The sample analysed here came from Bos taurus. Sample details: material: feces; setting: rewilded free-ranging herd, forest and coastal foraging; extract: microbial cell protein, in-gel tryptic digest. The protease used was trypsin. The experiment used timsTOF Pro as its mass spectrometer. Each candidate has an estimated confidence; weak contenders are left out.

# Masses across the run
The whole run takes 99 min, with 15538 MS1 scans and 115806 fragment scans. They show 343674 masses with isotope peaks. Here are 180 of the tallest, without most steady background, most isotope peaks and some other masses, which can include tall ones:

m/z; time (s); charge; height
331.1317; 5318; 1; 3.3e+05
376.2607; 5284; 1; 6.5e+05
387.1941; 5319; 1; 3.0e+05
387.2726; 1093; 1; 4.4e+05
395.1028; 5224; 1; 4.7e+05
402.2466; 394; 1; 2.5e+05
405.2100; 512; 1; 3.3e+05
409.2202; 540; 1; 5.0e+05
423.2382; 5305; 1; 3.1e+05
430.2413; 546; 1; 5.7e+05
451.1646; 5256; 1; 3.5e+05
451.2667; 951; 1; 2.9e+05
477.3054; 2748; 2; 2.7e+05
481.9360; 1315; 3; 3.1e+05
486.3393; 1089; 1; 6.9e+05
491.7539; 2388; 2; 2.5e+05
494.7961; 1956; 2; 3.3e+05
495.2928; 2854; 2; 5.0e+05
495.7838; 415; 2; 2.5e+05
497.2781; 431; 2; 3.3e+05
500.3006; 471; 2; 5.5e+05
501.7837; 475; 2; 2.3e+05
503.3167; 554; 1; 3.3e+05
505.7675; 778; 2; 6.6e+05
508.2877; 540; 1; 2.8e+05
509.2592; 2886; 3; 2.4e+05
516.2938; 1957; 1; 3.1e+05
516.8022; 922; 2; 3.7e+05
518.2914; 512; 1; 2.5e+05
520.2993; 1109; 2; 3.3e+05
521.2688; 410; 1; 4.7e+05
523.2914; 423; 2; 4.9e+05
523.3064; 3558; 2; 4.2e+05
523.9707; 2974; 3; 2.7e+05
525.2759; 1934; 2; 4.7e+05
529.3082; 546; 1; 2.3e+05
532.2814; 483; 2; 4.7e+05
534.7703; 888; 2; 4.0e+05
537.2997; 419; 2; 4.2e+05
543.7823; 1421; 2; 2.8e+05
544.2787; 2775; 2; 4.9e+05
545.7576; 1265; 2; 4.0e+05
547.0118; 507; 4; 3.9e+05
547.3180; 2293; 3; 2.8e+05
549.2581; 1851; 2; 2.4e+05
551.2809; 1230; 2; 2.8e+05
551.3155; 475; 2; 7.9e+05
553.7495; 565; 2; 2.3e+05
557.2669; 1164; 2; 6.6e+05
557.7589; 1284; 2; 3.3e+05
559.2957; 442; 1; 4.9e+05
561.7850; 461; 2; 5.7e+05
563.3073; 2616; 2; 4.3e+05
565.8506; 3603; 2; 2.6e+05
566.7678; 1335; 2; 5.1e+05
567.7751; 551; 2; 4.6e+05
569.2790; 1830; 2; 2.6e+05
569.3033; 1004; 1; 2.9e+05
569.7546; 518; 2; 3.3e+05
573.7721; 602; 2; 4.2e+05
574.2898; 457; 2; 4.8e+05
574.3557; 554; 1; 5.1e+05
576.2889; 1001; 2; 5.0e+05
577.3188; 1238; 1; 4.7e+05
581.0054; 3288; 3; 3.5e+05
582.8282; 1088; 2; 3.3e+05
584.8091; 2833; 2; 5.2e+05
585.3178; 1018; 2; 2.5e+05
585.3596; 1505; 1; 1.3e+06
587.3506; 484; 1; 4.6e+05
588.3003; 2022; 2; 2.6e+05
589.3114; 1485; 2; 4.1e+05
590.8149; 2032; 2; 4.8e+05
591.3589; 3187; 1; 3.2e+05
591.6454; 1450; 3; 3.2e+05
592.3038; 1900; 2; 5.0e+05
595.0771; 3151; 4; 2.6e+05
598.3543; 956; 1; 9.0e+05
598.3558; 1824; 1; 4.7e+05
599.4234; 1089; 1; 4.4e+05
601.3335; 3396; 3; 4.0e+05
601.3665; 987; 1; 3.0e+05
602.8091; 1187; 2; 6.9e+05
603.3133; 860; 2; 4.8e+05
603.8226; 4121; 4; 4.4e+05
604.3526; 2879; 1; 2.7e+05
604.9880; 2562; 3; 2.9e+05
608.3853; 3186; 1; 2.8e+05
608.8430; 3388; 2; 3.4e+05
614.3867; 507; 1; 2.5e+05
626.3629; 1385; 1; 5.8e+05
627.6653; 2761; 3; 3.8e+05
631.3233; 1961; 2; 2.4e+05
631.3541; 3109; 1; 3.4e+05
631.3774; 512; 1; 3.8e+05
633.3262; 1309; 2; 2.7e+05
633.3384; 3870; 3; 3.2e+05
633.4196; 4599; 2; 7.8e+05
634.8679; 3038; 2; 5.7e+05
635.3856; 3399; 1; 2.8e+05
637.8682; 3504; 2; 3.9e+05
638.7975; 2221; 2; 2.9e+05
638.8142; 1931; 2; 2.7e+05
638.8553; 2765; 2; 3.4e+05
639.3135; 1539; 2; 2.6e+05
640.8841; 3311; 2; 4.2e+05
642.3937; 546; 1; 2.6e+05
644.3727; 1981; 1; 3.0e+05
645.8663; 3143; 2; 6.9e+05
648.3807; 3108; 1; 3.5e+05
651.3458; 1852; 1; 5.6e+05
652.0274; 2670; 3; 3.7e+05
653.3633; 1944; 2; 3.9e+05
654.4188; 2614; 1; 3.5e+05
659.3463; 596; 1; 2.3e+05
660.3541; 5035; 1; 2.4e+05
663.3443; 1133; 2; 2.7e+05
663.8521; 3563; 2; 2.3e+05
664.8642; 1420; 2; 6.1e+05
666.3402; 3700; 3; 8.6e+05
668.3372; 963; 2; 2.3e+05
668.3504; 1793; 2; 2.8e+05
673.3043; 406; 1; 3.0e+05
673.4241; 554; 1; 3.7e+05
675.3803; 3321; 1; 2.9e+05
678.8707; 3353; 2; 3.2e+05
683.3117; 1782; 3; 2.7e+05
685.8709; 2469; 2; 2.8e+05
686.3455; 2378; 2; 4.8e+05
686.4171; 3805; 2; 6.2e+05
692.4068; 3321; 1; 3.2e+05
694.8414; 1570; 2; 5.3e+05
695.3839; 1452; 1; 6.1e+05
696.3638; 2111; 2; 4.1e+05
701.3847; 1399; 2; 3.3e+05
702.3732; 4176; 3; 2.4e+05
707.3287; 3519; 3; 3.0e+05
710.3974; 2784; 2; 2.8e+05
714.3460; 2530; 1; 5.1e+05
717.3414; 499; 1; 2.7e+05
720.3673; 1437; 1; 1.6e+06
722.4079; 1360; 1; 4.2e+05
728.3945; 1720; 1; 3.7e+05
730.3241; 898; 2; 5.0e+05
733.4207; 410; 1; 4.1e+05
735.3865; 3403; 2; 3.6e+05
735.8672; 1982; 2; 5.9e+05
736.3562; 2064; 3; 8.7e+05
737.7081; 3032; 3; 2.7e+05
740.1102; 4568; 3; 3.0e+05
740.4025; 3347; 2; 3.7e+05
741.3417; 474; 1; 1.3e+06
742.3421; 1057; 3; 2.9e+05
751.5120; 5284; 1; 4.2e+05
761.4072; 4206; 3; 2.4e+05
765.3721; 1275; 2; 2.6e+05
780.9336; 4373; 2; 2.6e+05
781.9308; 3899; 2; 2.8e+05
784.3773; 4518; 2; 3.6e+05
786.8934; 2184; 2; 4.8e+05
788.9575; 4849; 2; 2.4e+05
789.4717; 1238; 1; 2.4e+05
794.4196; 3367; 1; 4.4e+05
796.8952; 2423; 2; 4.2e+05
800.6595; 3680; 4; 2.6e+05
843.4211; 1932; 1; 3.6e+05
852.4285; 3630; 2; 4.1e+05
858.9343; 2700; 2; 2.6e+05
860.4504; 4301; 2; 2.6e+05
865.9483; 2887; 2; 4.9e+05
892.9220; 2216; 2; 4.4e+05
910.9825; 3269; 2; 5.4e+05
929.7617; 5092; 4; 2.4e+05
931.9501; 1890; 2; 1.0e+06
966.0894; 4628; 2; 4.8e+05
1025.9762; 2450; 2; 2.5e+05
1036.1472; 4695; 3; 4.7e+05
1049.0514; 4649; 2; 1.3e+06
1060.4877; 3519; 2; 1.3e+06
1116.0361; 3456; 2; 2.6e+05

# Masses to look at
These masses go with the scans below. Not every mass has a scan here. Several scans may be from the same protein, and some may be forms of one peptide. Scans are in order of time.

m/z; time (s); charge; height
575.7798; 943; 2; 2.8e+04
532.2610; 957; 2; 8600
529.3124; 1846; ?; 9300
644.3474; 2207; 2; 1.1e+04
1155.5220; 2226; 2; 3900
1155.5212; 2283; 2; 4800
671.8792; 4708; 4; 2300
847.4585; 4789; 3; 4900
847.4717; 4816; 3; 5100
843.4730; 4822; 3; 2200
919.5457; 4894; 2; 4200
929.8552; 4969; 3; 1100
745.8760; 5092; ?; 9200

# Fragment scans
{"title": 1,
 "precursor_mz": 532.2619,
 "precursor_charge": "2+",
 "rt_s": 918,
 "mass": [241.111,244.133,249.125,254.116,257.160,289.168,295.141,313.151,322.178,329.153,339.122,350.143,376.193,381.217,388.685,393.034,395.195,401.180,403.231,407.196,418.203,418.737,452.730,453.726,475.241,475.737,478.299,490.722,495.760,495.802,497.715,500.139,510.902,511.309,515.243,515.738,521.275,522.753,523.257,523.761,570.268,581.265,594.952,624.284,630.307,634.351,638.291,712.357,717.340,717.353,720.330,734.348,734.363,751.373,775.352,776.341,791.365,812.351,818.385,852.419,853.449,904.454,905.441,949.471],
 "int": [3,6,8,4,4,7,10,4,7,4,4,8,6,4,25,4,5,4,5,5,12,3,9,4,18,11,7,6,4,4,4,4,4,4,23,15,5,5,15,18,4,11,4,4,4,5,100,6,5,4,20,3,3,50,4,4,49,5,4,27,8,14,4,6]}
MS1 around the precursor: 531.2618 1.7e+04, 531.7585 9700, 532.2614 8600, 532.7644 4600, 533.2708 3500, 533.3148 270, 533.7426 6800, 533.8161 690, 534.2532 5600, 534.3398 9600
Marked peaks:
b(3)-H2O: 295.141
b(3): 313.151
y(6)++: 376.193
y(3)-NH3: 401.180
y(3): 418.203
y(8)++: 475.241
precursor-H2O++: 523.257
precursor-H2O++ iso1: 523.761
y(4): 581.265
y(5): 638.291
y(6)-NH3: 734.348
y(6): 751.373
b(7): 775.352
y(7): 852.419
y(8): 949.471
Possible sequences:
  NPTIGYENR (almost certain, 99%)

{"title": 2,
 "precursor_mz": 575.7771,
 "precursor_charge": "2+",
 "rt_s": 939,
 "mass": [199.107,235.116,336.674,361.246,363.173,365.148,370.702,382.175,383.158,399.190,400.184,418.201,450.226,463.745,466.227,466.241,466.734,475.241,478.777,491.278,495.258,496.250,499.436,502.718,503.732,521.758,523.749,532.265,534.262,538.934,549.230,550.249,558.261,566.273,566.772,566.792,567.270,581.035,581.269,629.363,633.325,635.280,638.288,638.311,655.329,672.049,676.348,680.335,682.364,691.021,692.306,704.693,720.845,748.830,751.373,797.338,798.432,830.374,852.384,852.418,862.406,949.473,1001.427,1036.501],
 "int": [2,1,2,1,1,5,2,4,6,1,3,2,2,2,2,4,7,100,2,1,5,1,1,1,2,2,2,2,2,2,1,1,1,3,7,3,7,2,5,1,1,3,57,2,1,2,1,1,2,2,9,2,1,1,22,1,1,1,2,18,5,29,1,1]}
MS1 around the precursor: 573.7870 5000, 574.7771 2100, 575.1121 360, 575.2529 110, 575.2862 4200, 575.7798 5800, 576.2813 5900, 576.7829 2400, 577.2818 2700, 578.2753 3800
Relative to scan 1, this peptide measures about 87.03 Da heavier. The peaks in common include that scan's y(3), y(4), y(5), y(6), y(7), y(8) and y(8)++. Shifted by that mass: that scan's b(3) to 400.184 (b(4) here).
Marked peaks:
PT internal: 199.107
b(4)-H2O: 382.175
b(4)-NH3: 383.158
b(4): 400.184
y(3): 418.201
y(8)-H2O++: 466.241
y(8)-NH3++: 466.734
y(8)++: 475.241
b(5)-H2O: 495.258
y(9)-NH3++: 523.749
y(9)++: 532.265
precursor-H2O++: 566.772
precursor-NH3++: 567.270
y(4): 581.269
y(5): 638.288
y(6): 751.373
y(7): 852.418
b(8): 862.406
y(8): 949.473
Possible sequences:
  SNPTIGYENR (almost certain, 99%)

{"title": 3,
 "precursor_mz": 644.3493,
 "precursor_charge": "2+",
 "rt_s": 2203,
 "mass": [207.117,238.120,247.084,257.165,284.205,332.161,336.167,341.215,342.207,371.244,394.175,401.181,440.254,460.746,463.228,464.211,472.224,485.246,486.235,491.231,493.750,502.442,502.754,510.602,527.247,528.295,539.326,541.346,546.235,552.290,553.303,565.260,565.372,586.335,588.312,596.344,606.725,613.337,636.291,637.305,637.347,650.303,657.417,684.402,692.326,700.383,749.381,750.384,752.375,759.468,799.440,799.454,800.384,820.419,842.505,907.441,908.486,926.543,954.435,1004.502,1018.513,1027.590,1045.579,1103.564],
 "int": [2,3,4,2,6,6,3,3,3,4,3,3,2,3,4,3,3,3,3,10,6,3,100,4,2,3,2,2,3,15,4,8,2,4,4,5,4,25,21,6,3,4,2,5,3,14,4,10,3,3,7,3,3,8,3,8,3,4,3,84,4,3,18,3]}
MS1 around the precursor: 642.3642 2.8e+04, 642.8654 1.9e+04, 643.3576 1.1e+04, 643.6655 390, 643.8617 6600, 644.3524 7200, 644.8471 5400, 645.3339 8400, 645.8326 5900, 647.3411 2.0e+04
Marked peaks:
y(3)-NH3: 332.161
PSALA internal: 440.254
y(4): 464.211
y(10)-H2O++: 493.750
y(10)++: 502.754
b(6): 539.326
y(11)++: 552.290
y(5): 565.260
y(6): 636.291
y(7): 749.381
y(8): 820.419
y(9): 907.441
y(10): 1004.502
y(11): 1103.564
Possible sequences:
  ALVPSALATN[Deamidated]SSR (highly likely, 95%)

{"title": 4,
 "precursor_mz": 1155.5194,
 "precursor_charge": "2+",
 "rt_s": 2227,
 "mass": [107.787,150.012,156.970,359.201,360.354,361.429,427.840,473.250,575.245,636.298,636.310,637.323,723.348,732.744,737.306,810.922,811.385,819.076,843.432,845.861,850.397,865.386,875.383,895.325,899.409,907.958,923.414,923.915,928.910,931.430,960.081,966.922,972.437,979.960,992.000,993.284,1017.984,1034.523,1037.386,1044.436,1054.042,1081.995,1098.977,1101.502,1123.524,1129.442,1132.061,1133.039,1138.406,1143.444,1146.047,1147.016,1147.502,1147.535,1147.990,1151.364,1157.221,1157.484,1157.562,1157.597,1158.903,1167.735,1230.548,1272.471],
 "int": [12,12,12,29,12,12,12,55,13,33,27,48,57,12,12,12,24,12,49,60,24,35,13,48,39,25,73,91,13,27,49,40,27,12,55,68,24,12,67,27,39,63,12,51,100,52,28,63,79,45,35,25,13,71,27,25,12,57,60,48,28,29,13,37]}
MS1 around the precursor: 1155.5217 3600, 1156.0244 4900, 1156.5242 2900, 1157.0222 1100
Marked peaks:
y(3): 359.201
y(4): 473.250
y(5): 636.310
y(6): 723.348
y(16)++: 923.414
y(16)++ iso1: 923.915
y(17)++: 966.922
y(9): 1044.436
y(19)++: 1098.977
precursor-CH4SO++: 1123.524
precursor-NH3++: 1147.016
y(11): 1230.548
Possible sequences:
  LYTSPTW[Oxidation]SQSVM[Oxidation]SSSYNPSR (less likely, 35%)
  anything else (more likely than not, 65%)

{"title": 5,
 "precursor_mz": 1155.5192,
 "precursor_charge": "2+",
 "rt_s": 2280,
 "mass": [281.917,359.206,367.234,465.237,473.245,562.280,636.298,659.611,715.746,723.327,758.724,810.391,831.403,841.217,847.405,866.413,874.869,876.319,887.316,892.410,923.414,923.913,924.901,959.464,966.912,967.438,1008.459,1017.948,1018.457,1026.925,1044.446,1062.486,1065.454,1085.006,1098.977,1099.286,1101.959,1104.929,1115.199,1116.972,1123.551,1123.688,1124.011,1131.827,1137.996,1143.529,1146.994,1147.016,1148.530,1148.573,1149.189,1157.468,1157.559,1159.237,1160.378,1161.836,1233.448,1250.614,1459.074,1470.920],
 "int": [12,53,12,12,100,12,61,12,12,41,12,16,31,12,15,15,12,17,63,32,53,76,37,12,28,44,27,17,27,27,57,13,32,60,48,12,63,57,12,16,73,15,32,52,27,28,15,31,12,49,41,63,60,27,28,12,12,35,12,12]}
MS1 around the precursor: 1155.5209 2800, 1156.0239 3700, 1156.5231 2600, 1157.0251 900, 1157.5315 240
Marked peaks:
y(3): 359.206
b(4): 465.237
y(4): 473.245
b(5): 562.280
y(5): 636.298
y(13)++: 723.327
b(7)-H2O: 847.405
y(15)++: 874.869
y(16)++: 923.414
y(16)++ iso1: 923.913
y(17)++: 966.912
y(18)-H2O++: 1008.459
y(9): 1044.446
b(9)-H2O: 1062.486
y(19)++: 1098.977
y(10): 1143.529
precursor-NH3++: 1147.016
Possible sequences:
  LYTSPTW[Oxidation]SQSVM[Oxidation]SSSYNPSR (about even, 60%)
  anything else (about even, 40%)

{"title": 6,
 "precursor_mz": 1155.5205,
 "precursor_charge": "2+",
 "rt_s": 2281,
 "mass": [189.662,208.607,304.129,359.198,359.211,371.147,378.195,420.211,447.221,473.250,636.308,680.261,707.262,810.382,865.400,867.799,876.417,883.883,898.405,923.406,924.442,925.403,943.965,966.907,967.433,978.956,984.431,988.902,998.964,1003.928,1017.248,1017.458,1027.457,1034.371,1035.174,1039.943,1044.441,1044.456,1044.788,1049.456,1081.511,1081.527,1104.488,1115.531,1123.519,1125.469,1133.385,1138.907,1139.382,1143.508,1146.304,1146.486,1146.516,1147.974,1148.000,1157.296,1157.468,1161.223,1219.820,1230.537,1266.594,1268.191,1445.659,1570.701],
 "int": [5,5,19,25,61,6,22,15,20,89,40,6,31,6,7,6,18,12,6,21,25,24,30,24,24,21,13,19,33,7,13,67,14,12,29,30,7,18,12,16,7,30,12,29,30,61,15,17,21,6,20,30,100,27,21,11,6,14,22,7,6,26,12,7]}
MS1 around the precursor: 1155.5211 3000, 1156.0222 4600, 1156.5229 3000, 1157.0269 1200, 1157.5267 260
Marked peaks:
y(3): 359.198
b(3): 378.195
b(4)-H2O: 447.221
y(4): 473.250
y(5): 636.308
y(7): 810.382
b(7): 865.400
y(16)++: 923.406
y(17)++: 966.907
y(18)++: 1017.458
y(9): 1044.441
precursor-CH4SO++: 1123.519
y(10): 1143.508
precursor-H2O++: 1146.516
y(11): 1230.537
b(11): 1266.594
y(13): 1445.659
b(14)-NH3: 1570.701
Possible sequences:
  LYTSPTW[Oxidation]SQSVM[Oxidation]SSSYNPSR (more likely than not, 70%)
  LYTSP[Oxidation]TWSQSVM[Oxidation]SSSYNPSR (less likely, 5%)
  anything else (less likely, 25%)
The doubt is over which residue is modified.

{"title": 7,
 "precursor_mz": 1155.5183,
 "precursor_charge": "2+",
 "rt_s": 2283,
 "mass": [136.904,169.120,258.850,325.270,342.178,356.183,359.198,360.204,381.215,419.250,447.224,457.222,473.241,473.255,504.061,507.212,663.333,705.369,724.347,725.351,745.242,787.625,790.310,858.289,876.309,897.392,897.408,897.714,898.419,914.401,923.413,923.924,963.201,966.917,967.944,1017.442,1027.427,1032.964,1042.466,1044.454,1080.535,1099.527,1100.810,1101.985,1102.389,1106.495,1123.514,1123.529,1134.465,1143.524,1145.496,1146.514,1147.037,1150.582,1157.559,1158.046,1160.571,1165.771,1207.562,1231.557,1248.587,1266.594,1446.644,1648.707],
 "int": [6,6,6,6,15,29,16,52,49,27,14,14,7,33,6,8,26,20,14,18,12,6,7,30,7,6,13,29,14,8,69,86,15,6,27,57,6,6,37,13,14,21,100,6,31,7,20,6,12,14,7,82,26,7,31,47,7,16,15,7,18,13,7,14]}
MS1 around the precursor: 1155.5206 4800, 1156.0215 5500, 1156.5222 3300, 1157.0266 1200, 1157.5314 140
Marked peaks:
y(3)-NH3: 342.178
y(3): 359.198
b(4)-H2O: 447.224
y(4): 473.241
b(6): 663.333
y(8): 897.408
y(8) iso1: 898.419
y(16)-H2O++: 914.401
y(16)++: 923.413
y(17)++: 966.917
y(18)++: 1017.442
y(9)-NH3: 1027.427
y(9): 1044.454
precursor-CH4SO++: 1123.514
y(10): 1143.524
precursor-H2O++: 1146.514
b(11)-H2O: 1248.587
b(11): 1266.594
Possible sequences:
  LYTSPTW[Oxidation]SQSVM[Oxidation]SSSYNPSR (less likely, 35%)
  anything else (more likely than not, 65%)

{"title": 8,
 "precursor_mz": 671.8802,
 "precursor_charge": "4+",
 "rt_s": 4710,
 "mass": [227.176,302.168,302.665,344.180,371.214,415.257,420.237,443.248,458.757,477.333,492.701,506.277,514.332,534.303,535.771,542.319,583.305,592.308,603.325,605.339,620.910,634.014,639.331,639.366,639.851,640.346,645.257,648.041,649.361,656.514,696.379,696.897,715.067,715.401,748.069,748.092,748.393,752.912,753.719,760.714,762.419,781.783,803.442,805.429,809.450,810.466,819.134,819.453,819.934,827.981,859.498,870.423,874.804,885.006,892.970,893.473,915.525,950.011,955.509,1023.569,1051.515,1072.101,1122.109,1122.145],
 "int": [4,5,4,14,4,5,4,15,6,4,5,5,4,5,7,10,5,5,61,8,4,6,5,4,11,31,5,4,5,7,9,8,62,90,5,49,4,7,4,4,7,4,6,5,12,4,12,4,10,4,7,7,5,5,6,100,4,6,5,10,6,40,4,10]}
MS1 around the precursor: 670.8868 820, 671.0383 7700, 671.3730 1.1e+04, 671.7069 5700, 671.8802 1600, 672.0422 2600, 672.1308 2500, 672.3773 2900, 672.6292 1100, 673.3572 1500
Marked peaks:
b(3): 344.180
a(4): 415.257
b(4): 443.248
b(5): 542.319
b(6): 639.366
y(11)++: 696.379
y(18)+++: 715.067
y(18)+++ iso1: 715.401
y(19)+++: 748.092
y(12)++: 752.912
y(13)++: 809.450
y(15)++: 915.525
y(17)++: 1023.569
y(18)++: 1072.101
Possible sequences:
  TELVVPSELVLLLAVDKW[Trp->Kynurenin]SQERR (less likely, 30%)
  anything else (more likely than not, 70%)

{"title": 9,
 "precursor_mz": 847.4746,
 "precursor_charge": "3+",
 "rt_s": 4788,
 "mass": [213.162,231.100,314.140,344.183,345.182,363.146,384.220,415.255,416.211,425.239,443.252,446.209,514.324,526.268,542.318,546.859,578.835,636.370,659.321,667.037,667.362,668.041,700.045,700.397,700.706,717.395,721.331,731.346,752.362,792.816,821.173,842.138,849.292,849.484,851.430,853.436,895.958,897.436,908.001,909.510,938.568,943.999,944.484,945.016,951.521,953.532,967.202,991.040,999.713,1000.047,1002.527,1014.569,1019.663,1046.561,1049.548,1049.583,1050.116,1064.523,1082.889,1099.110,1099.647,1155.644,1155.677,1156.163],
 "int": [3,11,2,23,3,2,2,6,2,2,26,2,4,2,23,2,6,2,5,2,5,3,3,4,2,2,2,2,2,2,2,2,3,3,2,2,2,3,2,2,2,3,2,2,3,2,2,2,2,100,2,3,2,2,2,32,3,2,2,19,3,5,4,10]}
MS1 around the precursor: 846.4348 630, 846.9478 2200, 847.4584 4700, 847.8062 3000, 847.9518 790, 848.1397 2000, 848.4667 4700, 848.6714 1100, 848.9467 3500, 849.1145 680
Marked peaks:
LV internal: 213.162
b(2): 231.100
b(3): 344.183
a(4): 415.255
y(6)-H2O++: 416.211
b(4)-H2O: 425.239
b(4): 443.252
a(5): 514.324
b(5): 542.318
y(5): 721.331
y(15)++: 908.001
y(16)++: 951.521
y(17)-H2O++: 991.040
y(17)++: 1000.047
y(18)++: 1049.583
y(19)++: 1099.110
y(20)++: 1155.644
Possible sequences:
  TELVVPSELVLLLAVDKW[Oxidation]SQER (less likely, 35%)
  anything else (more likely than not, 65%)

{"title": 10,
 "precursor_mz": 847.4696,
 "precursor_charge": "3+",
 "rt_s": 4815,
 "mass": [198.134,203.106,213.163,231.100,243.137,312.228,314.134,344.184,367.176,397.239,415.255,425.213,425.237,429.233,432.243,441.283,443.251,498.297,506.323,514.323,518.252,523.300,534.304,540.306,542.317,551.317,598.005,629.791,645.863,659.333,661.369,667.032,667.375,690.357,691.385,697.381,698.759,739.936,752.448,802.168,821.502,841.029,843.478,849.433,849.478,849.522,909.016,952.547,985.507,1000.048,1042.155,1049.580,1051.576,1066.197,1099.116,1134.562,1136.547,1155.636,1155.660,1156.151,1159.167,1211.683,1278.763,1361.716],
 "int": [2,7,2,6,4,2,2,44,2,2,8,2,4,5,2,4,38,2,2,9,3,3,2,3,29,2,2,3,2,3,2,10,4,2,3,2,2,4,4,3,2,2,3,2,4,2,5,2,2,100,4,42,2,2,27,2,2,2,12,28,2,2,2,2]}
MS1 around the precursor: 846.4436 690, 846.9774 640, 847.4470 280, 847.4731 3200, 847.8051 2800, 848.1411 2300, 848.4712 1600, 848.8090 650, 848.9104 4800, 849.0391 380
Marked peaks:
a(2): 203.106
b(2): 231.100
LVV internal: 312.228
PSE internal: 314.134
b(3): 344.184
a(4): 415.255
y(6)++: 425.213
b(4)-H2O: 425.237
SELV internal: 429.233
b(4): 443.251
a(5): 514.323
b(5): 542.317
y(14)++: 843.478
y(6): 849.433
y(17)++: 1000.048
y(18)++: 1049.580
y(19)++: 1099.116
y(9): 1134.562
y(20)++: 1155.660
y(21)-NH3++: 1211.683
Possible sequences:
  TELVVPSELVLLLAVDKW[Oxidation]SQER (less likely, 35%)
  anything else (more likely than not, 65%)

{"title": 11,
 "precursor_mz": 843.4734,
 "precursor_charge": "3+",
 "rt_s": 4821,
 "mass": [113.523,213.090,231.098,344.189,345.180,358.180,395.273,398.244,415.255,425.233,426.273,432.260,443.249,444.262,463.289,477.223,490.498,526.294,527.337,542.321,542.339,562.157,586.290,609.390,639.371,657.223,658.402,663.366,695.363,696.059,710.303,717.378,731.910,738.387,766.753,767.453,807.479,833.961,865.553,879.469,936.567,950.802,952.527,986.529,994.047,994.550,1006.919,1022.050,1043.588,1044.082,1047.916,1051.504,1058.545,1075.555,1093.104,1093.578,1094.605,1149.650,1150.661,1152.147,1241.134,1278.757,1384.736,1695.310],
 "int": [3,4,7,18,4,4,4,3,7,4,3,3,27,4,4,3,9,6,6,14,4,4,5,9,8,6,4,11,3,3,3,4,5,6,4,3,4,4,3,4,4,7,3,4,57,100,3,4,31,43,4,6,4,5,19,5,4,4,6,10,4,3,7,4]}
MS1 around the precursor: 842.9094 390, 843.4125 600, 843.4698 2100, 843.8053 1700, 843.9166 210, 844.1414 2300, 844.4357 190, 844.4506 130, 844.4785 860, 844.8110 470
Marked peaks:
b(2)-H2O: 213.090
b(2): 231.098
a(4): 415.255
b(4)-H2O: 425.233
b(4): 443.249
b(5): 542.321
b(6): 639.371
y(17)++: 994.047
y(17)++ iso1: 994.550
y(18)++: 1043.588
y(18)++ iso1: 1044.082
y(8): 1051.504
y(19)++: 1093.104
y(20)++: 1149.650
Possible sequences:
  TELVVPSELVLLLAVDKW[Trp->Kynurenin]SQER (less likely, 35%)
  anything else (more likely than not, 65%)

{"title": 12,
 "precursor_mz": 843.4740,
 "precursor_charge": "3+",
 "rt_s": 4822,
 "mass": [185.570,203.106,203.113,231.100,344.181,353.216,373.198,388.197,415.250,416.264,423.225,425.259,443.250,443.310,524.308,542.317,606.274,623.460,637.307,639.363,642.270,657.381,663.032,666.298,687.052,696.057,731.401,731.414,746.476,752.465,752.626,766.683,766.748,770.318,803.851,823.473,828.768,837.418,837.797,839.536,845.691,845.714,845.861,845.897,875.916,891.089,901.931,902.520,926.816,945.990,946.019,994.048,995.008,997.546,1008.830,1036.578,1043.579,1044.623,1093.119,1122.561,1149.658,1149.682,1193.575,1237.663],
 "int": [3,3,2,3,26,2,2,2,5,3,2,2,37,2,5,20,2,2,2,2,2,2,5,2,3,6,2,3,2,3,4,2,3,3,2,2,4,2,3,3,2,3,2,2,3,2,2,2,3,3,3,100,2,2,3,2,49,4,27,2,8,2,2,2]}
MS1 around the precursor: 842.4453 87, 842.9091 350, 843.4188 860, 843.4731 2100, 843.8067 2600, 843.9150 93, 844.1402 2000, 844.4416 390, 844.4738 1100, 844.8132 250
Marked peaks:
a(2): 203.106
b(2): 231.100
b(3): 344.181
b(4): 443.250
b(5)-H2O: 524.308
b(5): 542.317
b(6): 639.363
y(12)++: 731.401
y(6): 837.418
precursor-NH3+++: 837.797
y(17)++: 994.048
y(18)++: 1043.579
y(19)++: 1093.119
y(9): 1122.561
y(20)++: 1149.658
Possible sequences:
  TELVVPSELVLLLAVDKW[Trp->Kynurenin]SQER (less likely, 35%)
  anything else (more likely than not, 65%)

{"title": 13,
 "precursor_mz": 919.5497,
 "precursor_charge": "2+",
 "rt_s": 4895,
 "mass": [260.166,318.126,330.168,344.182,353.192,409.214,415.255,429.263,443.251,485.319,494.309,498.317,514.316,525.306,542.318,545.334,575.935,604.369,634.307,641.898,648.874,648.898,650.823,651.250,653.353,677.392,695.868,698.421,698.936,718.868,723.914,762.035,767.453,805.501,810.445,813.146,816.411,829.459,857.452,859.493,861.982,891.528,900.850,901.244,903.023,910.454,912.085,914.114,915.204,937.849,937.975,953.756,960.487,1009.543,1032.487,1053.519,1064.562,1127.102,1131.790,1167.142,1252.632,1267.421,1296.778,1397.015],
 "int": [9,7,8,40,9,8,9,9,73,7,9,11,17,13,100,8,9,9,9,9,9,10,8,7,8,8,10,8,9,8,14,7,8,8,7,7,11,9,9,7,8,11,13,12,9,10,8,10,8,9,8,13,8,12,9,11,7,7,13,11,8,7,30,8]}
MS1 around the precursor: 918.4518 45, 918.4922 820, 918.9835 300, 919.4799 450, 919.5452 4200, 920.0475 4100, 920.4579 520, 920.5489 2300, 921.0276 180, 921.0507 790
Marked peaks:
SEL internal: 330.168
b(3): 344.182
a(4): 415.255
b(4): 443.251
b(5): 542.318
y(5): 545.334
y(12)++: 648.898
y(13)++: 698.421
y(12): 1296.778
Possible sequences:
  TELVVPSELVLLLAVDK (highly likely, 90%)

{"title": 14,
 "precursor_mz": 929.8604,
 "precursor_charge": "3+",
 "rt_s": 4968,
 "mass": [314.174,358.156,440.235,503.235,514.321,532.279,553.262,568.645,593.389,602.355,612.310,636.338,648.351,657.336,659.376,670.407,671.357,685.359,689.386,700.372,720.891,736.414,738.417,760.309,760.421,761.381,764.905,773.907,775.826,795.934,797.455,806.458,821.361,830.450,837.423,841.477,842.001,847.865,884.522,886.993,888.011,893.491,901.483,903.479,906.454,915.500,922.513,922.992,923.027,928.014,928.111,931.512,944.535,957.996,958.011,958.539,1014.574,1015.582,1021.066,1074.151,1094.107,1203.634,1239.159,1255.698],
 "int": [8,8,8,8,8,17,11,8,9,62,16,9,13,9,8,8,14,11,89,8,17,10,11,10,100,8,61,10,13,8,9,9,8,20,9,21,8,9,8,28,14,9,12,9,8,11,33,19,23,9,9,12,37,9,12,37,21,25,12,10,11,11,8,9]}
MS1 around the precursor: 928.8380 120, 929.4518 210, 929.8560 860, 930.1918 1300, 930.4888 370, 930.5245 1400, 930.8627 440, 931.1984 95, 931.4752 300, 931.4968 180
Marked peaks:
y(6): 602.355
b(6): 659.376
y(7): 689.386
y(8): 760.421
b(9): 901.483
y(10): 944.535
b(10): 1014.574
y(11): 1015.582
Possible sequences:
  AYPLTLGANIGTTTTAILAALASPGSTLK (highly likely, 90%)

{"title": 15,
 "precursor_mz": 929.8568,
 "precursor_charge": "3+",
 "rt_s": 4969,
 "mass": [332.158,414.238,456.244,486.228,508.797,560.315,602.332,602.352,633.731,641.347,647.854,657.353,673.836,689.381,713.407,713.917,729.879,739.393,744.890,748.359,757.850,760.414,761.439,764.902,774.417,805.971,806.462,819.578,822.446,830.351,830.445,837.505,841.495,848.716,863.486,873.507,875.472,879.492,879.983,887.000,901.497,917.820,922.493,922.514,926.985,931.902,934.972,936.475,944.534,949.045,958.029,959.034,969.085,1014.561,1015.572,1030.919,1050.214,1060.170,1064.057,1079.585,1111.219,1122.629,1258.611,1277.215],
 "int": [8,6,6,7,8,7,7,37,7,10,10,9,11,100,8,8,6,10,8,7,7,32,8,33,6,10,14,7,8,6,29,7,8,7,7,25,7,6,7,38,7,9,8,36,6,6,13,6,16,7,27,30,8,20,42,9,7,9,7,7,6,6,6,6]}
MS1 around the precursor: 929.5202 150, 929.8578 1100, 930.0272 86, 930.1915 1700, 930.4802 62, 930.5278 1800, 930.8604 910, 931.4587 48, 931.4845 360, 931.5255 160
Same precursor as scan 14 and at about the same time. Shared peaks include scan 14's b(10), y(6), y(7), y(8), y(10) and y(11).
Marked peaks:
b(3): 332.158
PGSTL internal: 456.244
y(6): 602.352
y(7): 689.381
y(8): 760.414
y(9): 873.507
y(10): 944.534
b(10): 1014.561
y(11): 1015.572
y(27)++: 1277.215
Possible sequences:
  AYPLTLGANIGTTTTAILAALASPGSTLK (highly likely, 90%)

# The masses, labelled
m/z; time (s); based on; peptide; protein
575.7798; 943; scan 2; SNPTIGYENR; LGALS3BP
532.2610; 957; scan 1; NPTIGYENR; LGALS3BP
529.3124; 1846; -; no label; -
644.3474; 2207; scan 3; ALVPSALATN[Deamidated]SSR; LGALS3BP
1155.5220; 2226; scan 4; LYTSPTW[Oxidation]SQSVM[Oxidation]SSSYNPSR (only a guess); LGALS3BP, if the peptide is right
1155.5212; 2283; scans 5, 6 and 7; LYTSPTW[Oxidation]SQSVM[Oxidation]SSSYNPSR (uncertain); LGALS3BP, if the peptide is right
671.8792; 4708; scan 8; TELVVPSELVLLLAVDKW[Trp->Kynurenin]SQERR (only a guess); LGALS3BP, if the peptide is right
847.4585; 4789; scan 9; TELVVPSELVLLLAVDKW[Oxidation]SQER (only a guess); LGALS3BP, if the peptide is right
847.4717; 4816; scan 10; TELVVPSELVLLLAVDKW[Oxidation]SQER (only a guess); LGALS3BP, if the peptide is right
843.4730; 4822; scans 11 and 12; TELVVPSELVLLLAVDKW[Trp->Kynurenin]SQER (only a guess); LGALS3BP, if the peptide is right
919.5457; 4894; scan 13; TELVVPSELVLLLAVDK; LGALS3BP
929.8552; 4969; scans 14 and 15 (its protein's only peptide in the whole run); AYPLTLGANIGTTTTAILAALASPGSTLK; SLC34A2 (rests on one peptide)
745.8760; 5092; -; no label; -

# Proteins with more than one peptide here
- Scans 1, 2, 3 and 13: 4 peptides of Galectin-3-binding protein (LGALS3BP, A7E3W2). These scans cover residues 311-327, 482-491 and 512-524 of its 555 residues. Scans 4, 5, 6, 7, 8, 9, 10, 11 and 12 may belong here too.